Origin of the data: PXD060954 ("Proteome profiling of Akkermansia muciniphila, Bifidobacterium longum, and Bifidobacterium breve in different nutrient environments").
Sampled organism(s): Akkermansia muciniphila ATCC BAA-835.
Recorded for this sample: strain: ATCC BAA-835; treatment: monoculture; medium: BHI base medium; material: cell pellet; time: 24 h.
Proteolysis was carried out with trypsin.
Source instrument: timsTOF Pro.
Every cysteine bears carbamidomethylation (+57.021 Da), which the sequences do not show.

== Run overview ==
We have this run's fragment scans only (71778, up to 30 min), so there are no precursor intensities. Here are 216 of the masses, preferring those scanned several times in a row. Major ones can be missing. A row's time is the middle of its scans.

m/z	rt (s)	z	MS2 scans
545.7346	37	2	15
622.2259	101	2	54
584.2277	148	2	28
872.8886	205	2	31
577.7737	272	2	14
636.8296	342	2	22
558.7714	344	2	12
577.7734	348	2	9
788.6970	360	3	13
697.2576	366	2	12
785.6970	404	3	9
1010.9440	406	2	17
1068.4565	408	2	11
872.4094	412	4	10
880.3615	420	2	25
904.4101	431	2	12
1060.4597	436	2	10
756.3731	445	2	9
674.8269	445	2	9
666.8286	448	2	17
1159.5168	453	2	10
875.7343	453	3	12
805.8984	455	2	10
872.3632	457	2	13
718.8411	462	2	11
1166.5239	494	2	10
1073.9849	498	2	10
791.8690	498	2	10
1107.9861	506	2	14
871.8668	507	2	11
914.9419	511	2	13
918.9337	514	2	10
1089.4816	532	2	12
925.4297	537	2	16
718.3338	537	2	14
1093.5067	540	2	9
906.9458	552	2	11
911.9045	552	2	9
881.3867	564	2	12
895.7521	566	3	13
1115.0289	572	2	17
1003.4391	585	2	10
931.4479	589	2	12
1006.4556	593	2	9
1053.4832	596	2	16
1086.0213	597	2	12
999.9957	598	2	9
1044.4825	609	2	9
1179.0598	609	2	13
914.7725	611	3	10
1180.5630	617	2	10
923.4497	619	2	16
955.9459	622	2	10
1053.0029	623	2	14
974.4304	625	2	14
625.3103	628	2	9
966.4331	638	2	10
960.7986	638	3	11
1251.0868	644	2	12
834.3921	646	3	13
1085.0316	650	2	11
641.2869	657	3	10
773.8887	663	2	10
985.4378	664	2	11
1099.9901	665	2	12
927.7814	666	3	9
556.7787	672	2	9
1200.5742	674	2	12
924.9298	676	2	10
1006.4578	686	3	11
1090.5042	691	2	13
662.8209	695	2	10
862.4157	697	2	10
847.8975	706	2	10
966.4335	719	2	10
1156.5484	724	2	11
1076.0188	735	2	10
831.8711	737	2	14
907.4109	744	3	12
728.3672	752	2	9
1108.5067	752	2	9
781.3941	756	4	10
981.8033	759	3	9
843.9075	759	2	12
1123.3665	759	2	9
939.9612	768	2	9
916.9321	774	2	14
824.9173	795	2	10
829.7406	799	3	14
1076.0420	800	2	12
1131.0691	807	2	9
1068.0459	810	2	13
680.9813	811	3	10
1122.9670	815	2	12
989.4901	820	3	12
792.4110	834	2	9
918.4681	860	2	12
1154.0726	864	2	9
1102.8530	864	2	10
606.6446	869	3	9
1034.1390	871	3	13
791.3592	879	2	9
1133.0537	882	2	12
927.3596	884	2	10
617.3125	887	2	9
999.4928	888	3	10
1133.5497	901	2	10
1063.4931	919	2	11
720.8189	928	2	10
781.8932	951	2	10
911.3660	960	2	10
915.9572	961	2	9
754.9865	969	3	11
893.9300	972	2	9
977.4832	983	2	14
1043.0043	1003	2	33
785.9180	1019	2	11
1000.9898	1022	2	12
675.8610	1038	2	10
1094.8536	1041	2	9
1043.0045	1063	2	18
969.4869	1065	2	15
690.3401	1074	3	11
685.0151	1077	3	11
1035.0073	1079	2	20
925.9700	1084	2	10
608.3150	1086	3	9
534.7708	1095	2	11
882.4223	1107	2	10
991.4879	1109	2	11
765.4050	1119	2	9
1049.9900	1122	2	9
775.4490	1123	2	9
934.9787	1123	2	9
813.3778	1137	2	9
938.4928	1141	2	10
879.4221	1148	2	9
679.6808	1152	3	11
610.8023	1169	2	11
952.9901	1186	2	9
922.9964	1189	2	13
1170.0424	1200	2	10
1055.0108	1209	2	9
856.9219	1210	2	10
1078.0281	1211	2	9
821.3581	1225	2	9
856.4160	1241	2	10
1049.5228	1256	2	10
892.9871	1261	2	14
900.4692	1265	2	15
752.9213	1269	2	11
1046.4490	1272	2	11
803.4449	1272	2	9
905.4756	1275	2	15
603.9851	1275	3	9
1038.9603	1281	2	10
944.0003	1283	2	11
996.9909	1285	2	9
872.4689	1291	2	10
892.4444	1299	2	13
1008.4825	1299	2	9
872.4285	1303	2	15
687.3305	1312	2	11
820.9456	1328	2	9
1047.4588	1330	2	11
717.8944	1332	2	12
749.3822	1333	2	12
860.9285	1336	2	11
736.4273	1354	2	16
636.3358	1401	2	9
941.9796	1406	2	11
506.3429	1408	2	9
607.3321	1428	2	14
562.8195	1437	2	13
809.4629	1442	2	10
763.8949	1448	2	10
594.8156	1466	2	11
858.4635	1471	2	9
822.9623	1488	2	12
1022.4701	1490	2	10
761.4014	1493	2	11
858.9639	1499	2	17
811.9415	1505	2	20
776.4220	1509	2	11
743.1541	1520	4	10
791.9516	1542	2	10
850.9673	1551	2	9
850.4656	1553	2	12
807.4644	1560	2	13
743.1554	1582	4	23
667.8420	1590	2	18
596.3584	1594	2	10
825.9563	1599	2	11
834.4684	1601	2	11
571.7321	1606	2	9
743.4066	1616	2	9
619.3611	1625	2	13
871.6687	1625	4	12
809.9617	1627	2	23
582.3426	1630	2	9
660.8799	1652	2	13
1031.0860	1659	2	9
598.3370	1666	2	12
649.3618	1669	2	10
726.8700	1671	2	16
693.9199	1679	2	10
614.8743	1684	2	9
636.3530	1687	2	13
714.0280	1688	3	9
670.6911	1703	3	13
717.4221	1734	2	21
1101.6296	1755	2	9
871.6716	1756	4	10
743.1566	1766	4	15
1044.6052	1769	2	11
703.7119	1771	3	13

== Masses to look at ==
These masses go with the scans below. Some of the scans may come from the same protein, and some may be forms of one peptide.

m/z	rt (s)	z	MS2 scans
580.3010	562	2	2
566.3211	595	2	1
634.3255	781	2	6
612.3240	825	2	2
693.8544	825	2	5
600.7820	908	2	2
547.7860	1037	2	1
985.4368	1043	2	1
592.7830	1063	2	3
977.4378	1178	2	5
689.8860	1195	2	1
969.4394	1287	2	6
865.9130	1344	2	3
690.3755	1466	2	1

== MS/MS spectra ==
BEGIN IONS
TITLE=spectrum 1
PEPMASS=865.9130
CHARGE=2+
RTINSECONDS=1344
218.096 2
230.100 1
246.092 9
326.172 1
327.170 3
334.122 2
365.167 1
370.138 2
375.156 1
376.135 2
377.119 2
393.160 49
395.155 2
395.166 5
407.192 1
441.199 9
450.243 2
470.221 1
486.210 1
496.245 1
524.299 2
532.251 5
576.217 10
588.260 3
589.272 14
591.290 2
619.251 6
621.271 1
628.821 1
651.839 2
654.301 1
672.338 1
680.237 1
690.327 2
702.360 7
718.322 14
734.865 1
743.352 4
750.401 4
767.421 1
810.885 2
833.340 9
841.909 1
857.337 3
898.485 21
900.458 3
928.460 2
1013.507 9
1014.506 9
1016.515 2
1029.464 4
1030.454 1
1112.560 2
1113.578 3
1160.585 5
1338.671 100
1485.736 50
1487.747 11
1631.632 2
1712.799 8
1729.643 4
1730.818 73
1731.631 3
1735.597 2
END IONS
Candidates, best first:
- NMFPEVDPVLGPEMR [0.99]
From: Carbamoyl phosphate synthase large chain (carB, B2UPH5)
Peak annotations:
a2 218.096
b2 246.092
internal PEV 326.172
a3 365.167
b3-H2O 375.156
b3-NH3 376.135
b3 393.160
internal PEVD 441.199
y4 532.251
y5 589.272
b5 619.251
a6 690.327
y6 702.360
b6 718.322
y13-NH3++ 734.865
b7 833.340
y8 898.485
y9 1013.507
y9 isotope 1014.506
b9 1029.464
y10 1112.560
y12 1338.671
y13 1485.736
precursor 1730.818

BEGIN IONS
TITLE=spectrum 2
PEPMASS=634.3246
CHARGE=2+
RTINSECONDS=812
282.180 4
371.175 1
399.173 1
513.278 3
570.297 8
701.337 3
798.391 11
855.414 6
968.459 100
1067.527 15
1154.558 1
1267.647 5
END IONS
Candidates, best first: unassigned

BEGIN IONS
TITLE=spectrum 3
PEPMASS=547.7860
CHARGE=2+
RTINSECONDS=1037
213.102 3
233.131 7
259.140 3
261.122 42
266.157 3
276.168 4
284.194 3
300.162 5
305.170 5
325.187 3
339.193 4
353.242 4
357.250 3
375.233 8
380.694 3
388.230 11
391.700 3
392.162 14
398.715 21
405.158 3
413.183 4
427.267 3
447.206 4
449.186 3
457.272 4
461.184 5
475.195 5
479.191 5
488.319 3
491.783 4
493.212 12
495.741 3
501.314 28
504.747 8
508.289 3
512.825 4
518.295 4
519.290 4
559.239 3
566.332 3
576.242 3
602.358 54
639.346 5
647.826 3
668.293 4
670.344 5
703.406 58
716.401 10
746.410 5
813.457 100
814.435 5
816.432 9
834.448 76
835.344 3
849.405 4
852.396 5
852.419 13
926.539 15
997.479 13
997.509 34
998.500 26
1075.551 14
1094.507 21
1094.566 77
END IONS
Candidates, best first:
- PYMTTIAAAR [0.99]
From: Carbamoyl phosphate synthase large chain (carB, B2UPH5)
Peak annotations:
a2 233.131
b2 261.122
y3-NH3 300.162
y4 388.230
b3 392.162
b4-H2O 475.195
b4 493.212
y5 501.314
b5-H2O 576.242
y6 602.358
y7 703.406
y8-H2O 816.432
y8 834.448
b8 849.405
y9 997.509
precursor 1094.566

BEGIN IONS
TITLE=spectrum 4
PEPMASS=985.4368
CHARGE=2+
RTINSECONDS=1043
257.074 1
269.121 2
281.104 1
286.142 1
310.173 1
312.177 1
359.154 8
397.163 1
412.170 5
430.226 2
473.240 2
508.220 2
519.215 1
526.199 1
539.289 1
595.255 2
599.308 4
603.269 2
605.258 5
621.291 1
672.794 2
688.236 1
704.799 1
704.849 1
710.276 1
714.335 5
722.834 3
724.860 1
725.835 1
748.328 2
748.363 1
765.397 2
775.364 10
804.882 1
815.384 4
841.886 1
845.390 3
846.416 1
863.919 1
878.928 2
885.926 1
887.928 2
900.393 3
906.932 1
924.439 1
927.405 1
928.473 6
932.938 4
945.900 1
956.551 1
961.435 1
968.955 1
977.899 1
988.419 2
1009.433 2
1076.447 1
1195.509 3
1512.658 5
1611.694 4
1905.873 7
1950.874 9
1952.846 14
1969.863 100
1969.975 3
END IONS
Candidates, best first:
- ATGEVM(+15.99)GIADNFGM(+15.99)AYYK [0.99]
From: Carbamoyl phosphate synthase large chain (carB, B2UPH5)
Peak annotations:
y2 310.173
b4 359.154
y3 473.240
b6 605.258
y6 748.328
b8 775.364
b9 846.416
b10 961.435
y8 1009.433
y10 1195.509
y13 1512.658
y14 1611.694
precursor 1969.863

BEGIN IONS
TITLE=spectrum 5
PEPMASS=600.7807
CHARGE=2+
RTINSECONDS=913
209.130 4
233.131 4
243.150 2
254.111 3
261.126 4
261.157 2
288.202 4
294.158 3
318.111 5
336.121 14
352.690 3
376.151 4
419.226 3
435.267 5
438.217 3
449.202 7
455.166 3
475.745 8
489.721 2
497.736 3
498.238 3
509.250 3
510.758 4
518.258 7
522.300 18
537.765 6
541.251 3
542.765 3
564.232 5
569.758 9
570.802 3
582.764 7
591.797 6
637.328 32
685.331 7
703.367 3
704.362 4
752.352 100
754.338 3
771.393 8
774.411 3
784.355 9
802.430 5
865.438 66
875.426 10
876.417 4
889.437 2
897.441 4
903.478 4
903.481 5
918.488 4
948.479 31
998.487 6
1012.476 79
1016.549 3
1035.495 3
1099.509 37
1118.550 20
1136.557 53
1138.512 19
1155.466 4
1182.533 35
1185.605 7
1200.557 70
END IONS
Candidates, best first:
- TSM(+15.99)IDDSFIR [0.99]
From: Carbamoyl phosphate synthase large chain (carB, B2UPH5)
Peak annotations:
internal M(+15.99)I-CO 233.131
internal M(+15.99)I 261.126
internal FI 261.157
y2 288.202
b3-H2O 318.111
b3 336.121
internal M(+15.99)ID 376.151
y3 435.267
b4 449.202
y8-H2O++ 497.736
y8-H2O++ isotope 498.238
y4 522.300
y9-H2O++ 541.251
b5 564.232
y5 637.328
y6 752.352
y7 865.438
y8-CH4SO 948.479
y8 1012.476
y9 1099.509
precursor 1200.557

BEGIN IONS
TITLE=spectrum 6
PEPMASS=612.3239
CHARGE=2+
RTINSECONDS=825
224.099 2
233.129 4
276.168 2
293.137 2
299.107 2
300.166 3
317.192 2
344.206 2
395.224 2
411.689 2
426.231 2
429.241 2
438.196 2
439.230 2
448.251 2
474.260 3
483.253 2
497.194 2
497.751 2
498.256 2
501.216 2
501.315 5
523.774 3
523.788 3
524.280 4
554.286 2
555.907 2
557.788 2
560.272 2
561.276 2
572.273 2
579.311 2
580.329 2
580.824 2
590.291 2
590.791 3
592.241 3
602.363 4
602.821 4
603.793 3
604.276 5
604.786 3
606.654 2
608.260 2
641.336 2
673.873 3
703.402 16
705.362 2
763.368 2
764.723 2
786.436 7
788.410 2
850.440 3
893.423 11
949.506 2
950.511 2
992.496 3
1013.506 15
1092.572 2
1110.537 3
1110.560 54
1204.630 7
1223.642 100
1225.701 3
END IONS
Compared with scan 3, this peptide measures about 129.08 Da heavier. The peaks in common include that scan's y5, y6 and y7.
Candidates, best first:
- IPYM(+15.99)TTIAAAR [0.99]
From: Carbamoyl phosphate synthase large chain (carB, B2UPH5)
Peak annotations:
y3-NH3 300.166
y3 317.192
y9-H2O++ 498.256
y5 501.315
precursor-CH4SO++ 580.329
y6 602.363
b5-H2O 604.276
y7 703.402
y8 850.440
y9-CH4SO 949.506
y9-CH4SO isotope 950.511
y9 1013.506
y10 1110.560
precursor 1223.642

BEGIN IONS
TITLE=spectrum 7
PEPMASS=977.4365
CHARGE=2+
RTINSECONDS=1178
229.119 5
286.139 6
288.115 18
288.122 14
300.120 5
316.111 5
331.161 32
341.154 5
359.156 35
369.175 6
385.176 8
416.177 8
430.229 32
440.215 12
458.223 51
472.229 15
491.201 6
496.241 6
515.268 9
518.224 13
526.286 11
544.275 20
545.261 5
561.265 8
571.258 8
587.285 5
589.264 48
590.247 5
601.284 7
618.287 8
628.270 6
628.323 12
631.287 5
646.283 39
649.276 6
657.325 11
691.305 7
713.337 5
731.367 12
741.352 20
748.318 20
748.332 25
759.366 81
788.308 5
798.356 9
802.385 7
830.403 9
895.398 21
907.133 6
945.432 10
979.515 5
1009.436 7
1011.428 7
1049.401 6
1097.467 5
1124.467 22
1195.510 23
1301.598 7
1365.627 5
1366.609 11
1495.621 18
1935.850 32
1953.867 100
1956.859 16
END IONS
Compared with scan 4, this peptide measures about 16.00 Da lighter. Shared peaks include that scan's b4, y6, y8 and y10. Shifted by that mass: that scan's b6 to 589.264, b8 to 759.366, b9 to 830.403, b10 to 945.432.
Candidates, best first:
- ATGEVMGIADNFGM(+15.99)AYYK [0.99]
From: Carbamoyl phosphate synthase large chain (carB, B2UPH5)
Peak annotations:
internal EV 229.119
internal GEV 286.139
internal TGE 288.115
a4 331.161
b4 359.156
a5 430.229
b5-H2O 440.215
b5 458.223
y4 544.275
a6 561.265
b6-H2O 571.258
b6 589.264
a7 618.287
b7-H2O 628.270
b7 646.283
y5 691.305
b8-H2O 741.352
y6 748.332
b8 759.366
y14++ 798.356
b9 830.403
y7 895.398
b10 945.432
y8 1009.436
y9 1124.467
y10 1195.510
precursor 1953.867

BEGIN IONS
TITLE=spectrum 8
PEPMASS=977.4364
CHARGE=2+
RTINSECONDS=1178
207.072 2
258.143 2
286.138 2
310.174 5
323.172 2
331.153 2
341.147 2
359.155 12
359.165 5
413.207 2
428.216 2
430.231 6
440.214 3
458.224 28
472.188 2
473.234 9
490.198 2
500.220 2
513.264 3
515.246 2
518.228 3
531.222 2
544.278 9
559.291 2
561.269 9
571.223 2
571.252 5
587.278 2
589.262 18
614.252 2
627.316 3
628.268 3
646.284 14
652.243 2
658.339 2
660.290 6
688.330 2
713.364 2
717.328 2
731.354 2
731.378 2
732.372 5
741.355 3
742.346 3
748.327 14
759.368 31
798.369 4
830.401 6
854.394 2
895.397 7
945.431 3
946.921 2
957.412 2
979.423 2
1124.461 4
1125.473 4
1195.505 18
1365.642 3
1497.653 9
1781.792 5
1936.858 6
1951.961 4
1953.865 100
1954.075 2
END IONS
The same precursor as scan 7 and at about the same time. The peaks in common include scan 7's b9, b10, y4, y6, y7, y9, y10 and y14++.
Candidates, best first:
- ATGEVMGIADNFGM(+15.99)AYYK [0.99]
From: Carbamoyl phosphate synthase large chain (carB, B2UPH5)
Peak annotations:
internal GEV 286.138
y2 310.174
b4-H2O 341.147
b4 359.155
a5 430.231
b5-H2O 440.214
b5 458.224
y3 473.234
y4 544.278
a6 561.269
b6-H2O 571.252
b6 589.262
y5-CH4SO 627.316
b7-H2O 628.268
b7 646.284
b8-H2O 741.355
y6 748.327
b8 759.368
y14++ 798.369
b9 830.401
y7 895.397
b10 945.431
y9 1124.461
y9 isotope 1125.473
y10 1195.505
y16 1781.792
precursor 1953.865

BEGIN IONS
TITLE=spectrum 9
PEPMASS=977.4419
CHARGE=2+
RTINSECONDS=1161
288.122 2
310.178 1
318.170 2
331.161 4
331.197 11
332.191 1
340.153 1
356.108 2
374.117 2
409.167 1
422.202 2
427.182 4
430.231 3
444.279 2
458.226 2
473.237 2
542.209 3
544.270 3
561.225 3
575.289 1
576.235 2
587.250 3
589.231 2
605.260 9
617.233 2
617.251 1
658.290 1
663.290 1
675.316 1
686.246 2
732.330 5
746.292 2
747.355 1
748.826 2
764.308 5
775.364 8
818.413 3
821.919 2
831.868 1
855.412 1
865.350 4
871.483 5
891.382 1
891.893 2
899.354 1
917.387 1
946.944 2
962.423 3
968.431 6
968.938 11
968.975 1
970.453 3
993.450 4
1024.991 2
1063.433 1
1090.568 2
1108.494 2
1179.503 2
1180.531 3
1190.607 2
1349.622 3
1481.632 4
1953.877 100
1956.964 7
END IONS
The same precursor as scan 8 and at about the same time. A modification may sit on another residue here, which would move the fragments between the two sites. Shared peaks include that scan's b5, y2, y3 and y4.
Candidates, best first:
- ATGEVM(+15.99)GIADNFGMAYYK [0.99]
From: Carbamoyl phosphate synthase large chain (carB, B2UPH5)
Peak annotations:
y2 310.178
a5 430.231
b5 458.226
y3 473.237
y4 544.270
b6-H2O 587.250
b6 605.260
y5-NH3 658.290
y5 675.316
y6 732.330
y13++ 748.826
b8 775.364
y16++ 891.382
precursor-H2O++ 968.431
precursor-NH3++ 968.938
y8 993.450
y9 1108.494
y10 1179.503
y12 1349.622
b15 1481.632
precursor 1953.877
Another precursor seems to contribute: EEDVSGFTSMGLEQLPSK (2+, m/z 977.46): y3 331.197, b3 374.117, y4 444.279, b7 764.308, b8 865.350, y8 871.483, y11 1190.607

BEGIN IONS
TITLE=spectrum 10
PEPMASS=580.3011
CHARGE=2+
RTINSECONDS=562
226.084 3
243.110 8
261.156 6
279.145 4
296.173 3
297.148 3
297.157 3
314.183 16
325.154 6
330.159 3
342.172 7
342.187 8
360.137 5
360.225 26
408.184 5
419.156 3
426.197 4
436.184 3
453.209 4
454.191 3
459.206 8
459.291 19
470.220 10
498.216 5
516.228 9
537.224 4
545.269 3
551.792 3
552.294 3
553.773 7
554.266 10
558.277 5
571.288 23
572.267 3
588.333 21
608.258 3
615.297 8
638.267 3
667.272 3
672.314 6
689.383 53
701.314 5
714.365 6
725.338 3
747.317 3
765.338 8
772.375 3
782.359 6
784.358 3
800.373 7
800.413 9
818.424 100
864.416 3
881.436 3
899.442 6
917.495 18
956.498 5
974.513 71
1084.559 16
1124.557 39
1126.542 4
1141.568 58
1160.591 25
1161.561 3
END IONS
Candidates, best first:
- GQGVETEVVNK [0.99]
From: Carbamoyl phosphate synthase large chain (carB, B2UPH5)
Peak annotations:
b3-NH3 226.084
b3 243.110
y2 261.156
a4 314.183
b4-NH3 325.154
b4 342.172
y3 360.225
b5-H2O 453.209
b5-NH3 454.191
internal VETE 459.206
y4 459.291
y10++ 551.792
y10++ isotope 552.294
b6-H2O 554.266
precursor-H2O++ 571.288
b6 572.267
y5 588.333
y6 689.383
b7 701.314
b8-H2O 782.359
b8 800.373
y7-H2O 800.413
y7 818.424
b9-H2O 881.436
b9 899.442
y8 917.495
y9-H2O 956.498
y9 974.513
y10-H2O 1084.559

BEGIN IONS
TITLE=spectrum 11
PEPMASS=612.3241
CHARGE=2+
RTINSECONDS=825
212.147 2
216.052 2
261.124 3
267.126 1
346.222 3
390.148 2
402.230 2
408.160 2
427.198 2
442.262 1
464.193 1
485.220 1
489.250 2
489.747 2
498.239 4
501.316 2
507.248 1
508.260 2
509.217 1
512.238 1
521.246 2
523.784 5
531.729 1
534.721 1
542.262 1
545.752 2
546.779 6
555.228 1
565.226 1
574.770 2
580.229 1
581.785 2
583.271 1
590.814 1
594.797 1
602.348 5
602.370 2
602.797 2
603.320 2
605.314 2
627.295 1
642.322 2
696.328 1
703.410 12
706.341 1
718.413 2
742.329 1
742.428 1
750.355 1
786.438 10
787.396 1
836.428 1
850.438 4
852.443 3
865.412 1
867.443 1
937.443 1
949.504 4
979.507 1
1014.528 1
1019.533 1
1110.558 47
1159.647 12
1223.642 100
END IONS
Same precursor as scan 6 and at about the same time. Shared peaks include that scan's y5, y6, y7, y8 and y10.
Candidates, best first:
- IPYM(+15.99)TTIAAAR [0.99]
From: Carbamoyl phosphate synthase large chain (carB, B2UPH5)
Peak annotations:
internal PYM(+15.99) 408.160
y5 501.316
y9++ 507.248
b4 521.246
y10-H2O++ 546.779
y6 602.370
precursor-H2O++ 603.320
y7 703.410
b7 836.428
y8 850.438
y10 1110.558
precursor 1223.642

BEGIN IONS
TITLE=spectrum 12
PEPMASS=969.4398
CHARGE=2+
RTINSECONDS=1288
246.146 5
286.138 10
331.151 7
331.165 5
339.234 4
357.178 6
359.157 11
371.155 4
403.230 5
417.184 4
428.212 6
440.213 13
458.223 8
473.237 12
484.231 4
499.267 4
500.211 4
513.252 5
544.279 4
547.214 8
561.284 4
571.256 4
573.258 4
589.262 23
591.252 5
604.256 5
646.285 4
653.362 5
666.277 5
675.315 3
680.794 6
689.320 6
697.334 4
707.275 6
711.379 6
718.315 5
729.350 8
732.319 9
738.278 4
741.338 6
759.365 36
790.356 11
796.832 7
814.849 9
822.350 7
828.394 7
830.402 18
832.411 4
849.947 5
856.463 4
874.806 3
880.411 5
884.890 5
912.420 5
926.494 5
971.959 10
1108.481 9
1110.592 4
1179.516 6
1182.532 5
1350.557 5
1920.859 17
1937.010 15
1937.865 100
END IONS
Compared with scan 8, the neutral mass is about 15.99 Da lighter. The peaks in common include that scan's b4, b5, b6, b7, b8, b9, y3 and y4. Moved by the same mass, divided by the ion's charge: that scan's y9 to 1108.481, y10 to 1179.516, y14++ to 790.356.
Candidates, best first:
- ATGEVMGIADNFGMAYYK [0.99]
From: Carbamoyl phosphate synthase large chain (carB, B2UPH5)
Peak annotations:
internal GEV 286.138
internal GIAD 357.178
b4 359.157
b5-H2O 440.213
b5 458.223
y3 473.237
y4 544.279
b6-H2O 571.256
b6 589.262
b7 646.285
y5 675.315
y13-NH3++ 732.319
b8 759.365
y14++ 790.356
b9 830.402
y9 1108.481
y10 1179.516
precursor 1937.865

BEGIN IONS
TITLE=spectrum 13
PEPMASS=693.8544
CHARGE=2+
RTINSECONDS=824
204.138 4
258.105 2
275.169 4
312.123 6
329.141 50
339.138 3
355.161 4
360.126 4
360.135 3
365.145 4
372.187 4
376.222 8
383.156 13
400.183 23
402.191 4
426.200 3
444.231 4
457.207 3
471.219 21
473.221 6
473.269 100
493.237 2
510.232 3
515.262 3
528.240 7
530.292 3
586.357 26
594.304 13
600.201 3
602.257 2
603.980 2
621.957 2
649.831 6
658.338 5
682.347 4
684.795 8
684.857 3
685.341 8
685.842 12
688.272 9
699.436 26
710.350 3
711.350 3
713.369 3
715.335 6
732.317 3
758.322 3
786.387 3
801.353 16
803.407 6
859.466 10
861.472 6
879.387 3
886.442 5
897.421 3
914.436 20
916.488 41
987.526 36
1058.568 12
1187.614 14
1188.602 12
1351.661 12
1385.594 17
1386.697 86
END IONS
Candidates, best first:
- AQEAAGCILPTAGK [0.99]
From: Carbamoyl phosphate synthase large chain (carB, B2UPH5)
Peak annotations:
y2 204.138
y3 275.169
b3-NH3 312.123
b3 329.141
internal AAGC 360.135
a4 372.187
y4 376.222
b4-NH3 383.156
b4 400.183
b5 471.219
y5 473.269
b6-H2O 510.232
b6 528.240
y6 586.357
y12++ 594.304
y13-NH3++ 649.831
y13++ 658.338
precursor-H2O++ 684.857
precursor-NH3++ 685.341
precursor-NH3++ isotope 685.842
b7 688.272
y7 699.436
b8 801.353
y8 859.466
a9 886.442
b9-NH3 897.421
b9 914.436
y9 916.488
y10 987.526
y11 1058.568
y12 1187.614
precursor 1386.697

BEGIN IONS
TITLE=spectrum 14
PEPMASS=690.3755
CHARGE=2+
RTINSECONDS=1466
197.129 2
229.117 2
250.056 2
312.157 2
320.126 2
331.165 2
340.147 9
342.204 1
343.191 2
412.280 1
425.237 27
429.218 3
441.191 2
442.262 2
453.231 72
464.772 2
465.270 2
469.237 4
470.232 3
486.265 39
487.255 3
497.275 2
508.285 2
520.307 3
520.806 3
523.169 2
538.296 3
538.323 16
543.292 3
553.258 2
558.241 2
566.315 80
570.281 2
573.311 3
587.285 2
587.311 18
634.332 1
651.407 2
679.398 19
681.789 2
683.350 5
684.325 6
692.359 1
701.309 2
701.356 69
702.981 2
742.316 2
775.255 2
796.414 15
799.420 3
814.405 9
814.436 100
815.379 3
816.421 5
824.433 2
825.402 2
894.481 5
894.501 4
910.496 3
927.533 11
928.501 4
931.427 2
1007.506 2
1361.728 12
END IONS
Candidates, best first:
- (-17.03)-QIDLIINTPVDR [0.99]
From: Carbamoyl phosphate synthase large chain (carB, B2UPH5)
Peak annotations:
a2 197.129
internal ID 229.117
a3 312.157
b3 340.147
a4 425.237
internal IINT 442.262
b4 453.231
y4-NH3 469.237
y4 486.265
y9++ 520.806
a5 538.323
b5 566.315
y5-NH3 570.281
y5 587.311
a6 651.407
b6 679.398
y6-H2O 683.350
y6-NH3 684.325
y6 701.356
y7 814.436
b8 894.481
y8-NH3 910.496

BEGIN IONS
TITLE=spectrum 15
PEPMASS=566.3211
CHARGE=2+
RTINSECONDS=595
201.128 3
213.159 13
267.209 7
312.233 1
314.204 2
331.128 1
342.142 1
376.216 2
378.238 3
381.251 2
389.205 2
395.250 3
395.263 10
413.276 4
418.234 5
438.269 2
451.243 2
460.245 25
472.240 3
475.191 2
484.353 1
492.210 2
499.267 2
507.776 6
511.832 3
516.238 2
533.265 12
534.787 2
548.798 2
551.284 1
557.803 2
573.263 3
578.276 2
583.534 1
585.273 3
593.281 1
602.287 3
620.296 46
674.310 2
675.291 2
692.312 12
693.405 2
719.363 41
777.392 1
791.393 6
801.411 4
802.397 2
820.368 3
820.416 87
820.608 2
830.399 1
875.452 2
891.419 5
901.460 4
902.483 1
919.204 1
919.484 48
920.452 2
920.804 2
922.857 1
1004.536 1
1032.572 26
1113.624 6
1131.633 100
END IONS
Candidates, best first:
- VLVTVSDRDK [0.99]
From: Carbamoyl phosphate synthase large chain (carB, B2UPH5)
Peak annotations:
b2 213.159
b3 312.233
b4-H2O 395.263
b4 413.276
y3 418.234
y8-H2O++ 451.243
y8++ 460.245
y9-H2O++ 507.776
y4-NH3 516.238
y4 533.265
precursor-NH3++ 557.803
y5-H2O 602.287
y5 620.296
y6 719.363
y7-H2O 802.397
y7 820.416
y8-H2O 901.460
y8 919.484
y9 1032.572
precursor 1131.633

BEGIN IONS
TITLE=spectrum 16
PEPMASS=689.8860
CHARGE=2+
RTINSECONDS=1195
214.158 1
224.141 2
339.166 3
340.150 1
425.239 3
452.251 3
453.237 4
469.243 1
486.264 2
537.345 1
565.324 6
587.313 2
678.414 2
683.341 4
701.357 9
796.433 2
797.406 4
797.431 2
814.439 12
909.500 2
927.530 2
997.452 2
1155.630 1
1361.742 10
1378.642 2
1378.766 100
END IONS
Candidates, best first:
- QID(-18.01)LIINTPVDR [0.35]
From: Carbamoyl phosphate synthase large chain (carB, B2UPH5), if the peptide is right
Peak annotations:
a2 214.158
b2-H2O 224.141
b3 339.166
b4 452.251
y4-NH3 469.243
y4 486.264
b5 565.324
y5 587.313
b6 678.414
y6-H2O 683.341
y6 701.357
y7-H2O 796.433
y7-NH3 797.406
y7-H2O isotope 797.431
y7 814.439
y8-H2O 909.500
y8 927.530
precursor 1378.766

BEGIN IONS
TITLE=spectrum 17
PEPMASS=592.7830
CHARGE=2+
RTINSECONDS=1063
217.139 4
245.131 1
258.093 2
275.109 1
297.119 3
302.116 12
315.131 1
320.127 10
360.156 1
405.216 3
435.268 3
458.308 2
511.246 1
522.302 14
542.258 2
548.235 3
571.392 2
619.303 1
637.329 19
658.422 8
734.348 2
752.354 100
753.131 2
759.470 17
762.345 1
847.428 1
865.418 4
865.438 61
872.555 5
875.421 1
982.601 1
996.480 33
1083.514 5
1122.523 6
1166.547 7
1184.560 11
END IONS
Against scan 5, the neutral mass is about 16.00 Da lighter. Recurring here: scan 5's y3, y4, y5, y6 and y7. Shifted by that mass: scan 5's b3 to 320.127, b5 to 548.235, y8 to 996.480, y9 to 1083.514.
Candidates, best first:
- TSMIDDSFIR [0.99]
From: Carbamoyl phosphate synthase large chain (carB, B2UPH5)
Peak annotations:
internal MI 245.131
b3-H2O 302.116
b3 320.127
internal MID 360.156
y3 435.268
y4 522.302
y9++ 542.258
b5 548.235
y5 637.329
y6-H2O 734.348
y6 752.354
y7-H2O 847.428
y7 865.438
y8 996.480
y9 1083.514
precursor 1184.560

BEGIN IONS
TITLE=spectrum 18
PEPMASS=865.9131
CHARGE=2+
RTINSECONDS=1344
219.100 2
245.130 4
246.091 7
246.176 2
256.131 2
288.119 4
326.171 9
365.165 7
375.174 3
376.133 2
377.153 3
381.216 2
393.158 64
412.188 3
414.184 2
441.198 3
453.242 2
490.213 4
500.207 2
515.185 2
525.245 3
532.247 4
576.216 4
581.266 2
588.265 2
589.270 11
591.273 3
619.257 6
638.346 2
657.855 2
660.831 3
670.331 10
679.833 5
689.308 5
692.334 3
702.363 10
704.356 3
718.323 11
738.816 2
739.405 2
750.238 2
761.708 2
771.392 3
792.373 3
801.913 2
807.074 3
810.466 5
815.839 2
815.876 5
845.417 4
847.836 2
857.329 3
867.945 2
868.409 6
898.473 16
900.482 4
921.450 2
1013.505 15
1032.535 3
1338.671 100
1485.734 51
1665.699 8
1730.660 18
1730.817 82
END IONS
The same precursor as scan 1 and at about the same time. Recurring here: scan 1's b6, y4, y5, y6, y8, y9, y12 and y13.
Candidates, best first:
- NMFPEVDPVLGPEMR [0.99]
From: Carbamoyl phosphate synthase large chain (carB, B2UPH5)
Peak annotations:
internal FP 245.130
b2 246.091
internal PEV 326.171
a3 365.165
b3-NH3 376.133
b3 393.158
internal PEVD 441.198
b4 490.213
y4 532.247
y5 589.270
b5 619.257
y12-H2O++ 660.831
y6 702.363
b6 718.323
y8 898.473
y9 1013.505
y12 1338.671
y13 1485.734
precursor 1730.817

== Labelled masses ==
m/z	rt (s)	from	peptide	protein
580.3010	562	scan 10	GQGVETEVVNK	carB
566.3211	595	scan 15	VLVTVSDRDK	carB
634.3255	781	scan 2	not assigned	-
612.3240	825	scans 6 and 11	IPYM(+15.99)TTIAAAR	carB
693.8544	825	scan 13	AQEAAGCILPTAGK	carB
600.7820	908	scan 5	TSM(+15.99)IDDSFIR	carB
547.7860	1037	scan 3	PYMTTIAAAR	carB
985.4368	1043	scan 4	ATGEVM(+15.99)GIADNFGM(+15.99)AYYK	carB
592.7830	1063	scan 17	TSMIDDSFIR	carB
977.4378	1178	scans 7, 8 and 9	ATGEVMGIADNFGM(+15.99)AYYK	carB
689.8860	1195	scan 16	QID(-18.01)LIINTPVDR (only a guess)	carB, if the peptide is right
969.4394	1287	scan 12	ATGEVMGIADNFGMAYYK	carB
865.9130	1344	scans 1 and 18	NMFPEVDPVLGPEMR	carB
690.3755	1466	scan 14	(-17.03)-QIDLIINTPVDR	carB

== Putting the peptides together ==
- Scans 1, 3, 4, 5, 6, 7, 8, 9, 10, 11, 12, 13, 14, 15, 17 and 18: 9 peptides of Carbamoyl phosphate synthase large chain (carB, B2UPH5). These scans cover residues 890-946, 975-985, 1001-1022 and 1030-1040 of its 1064 residues. Scan 16 may belong here too.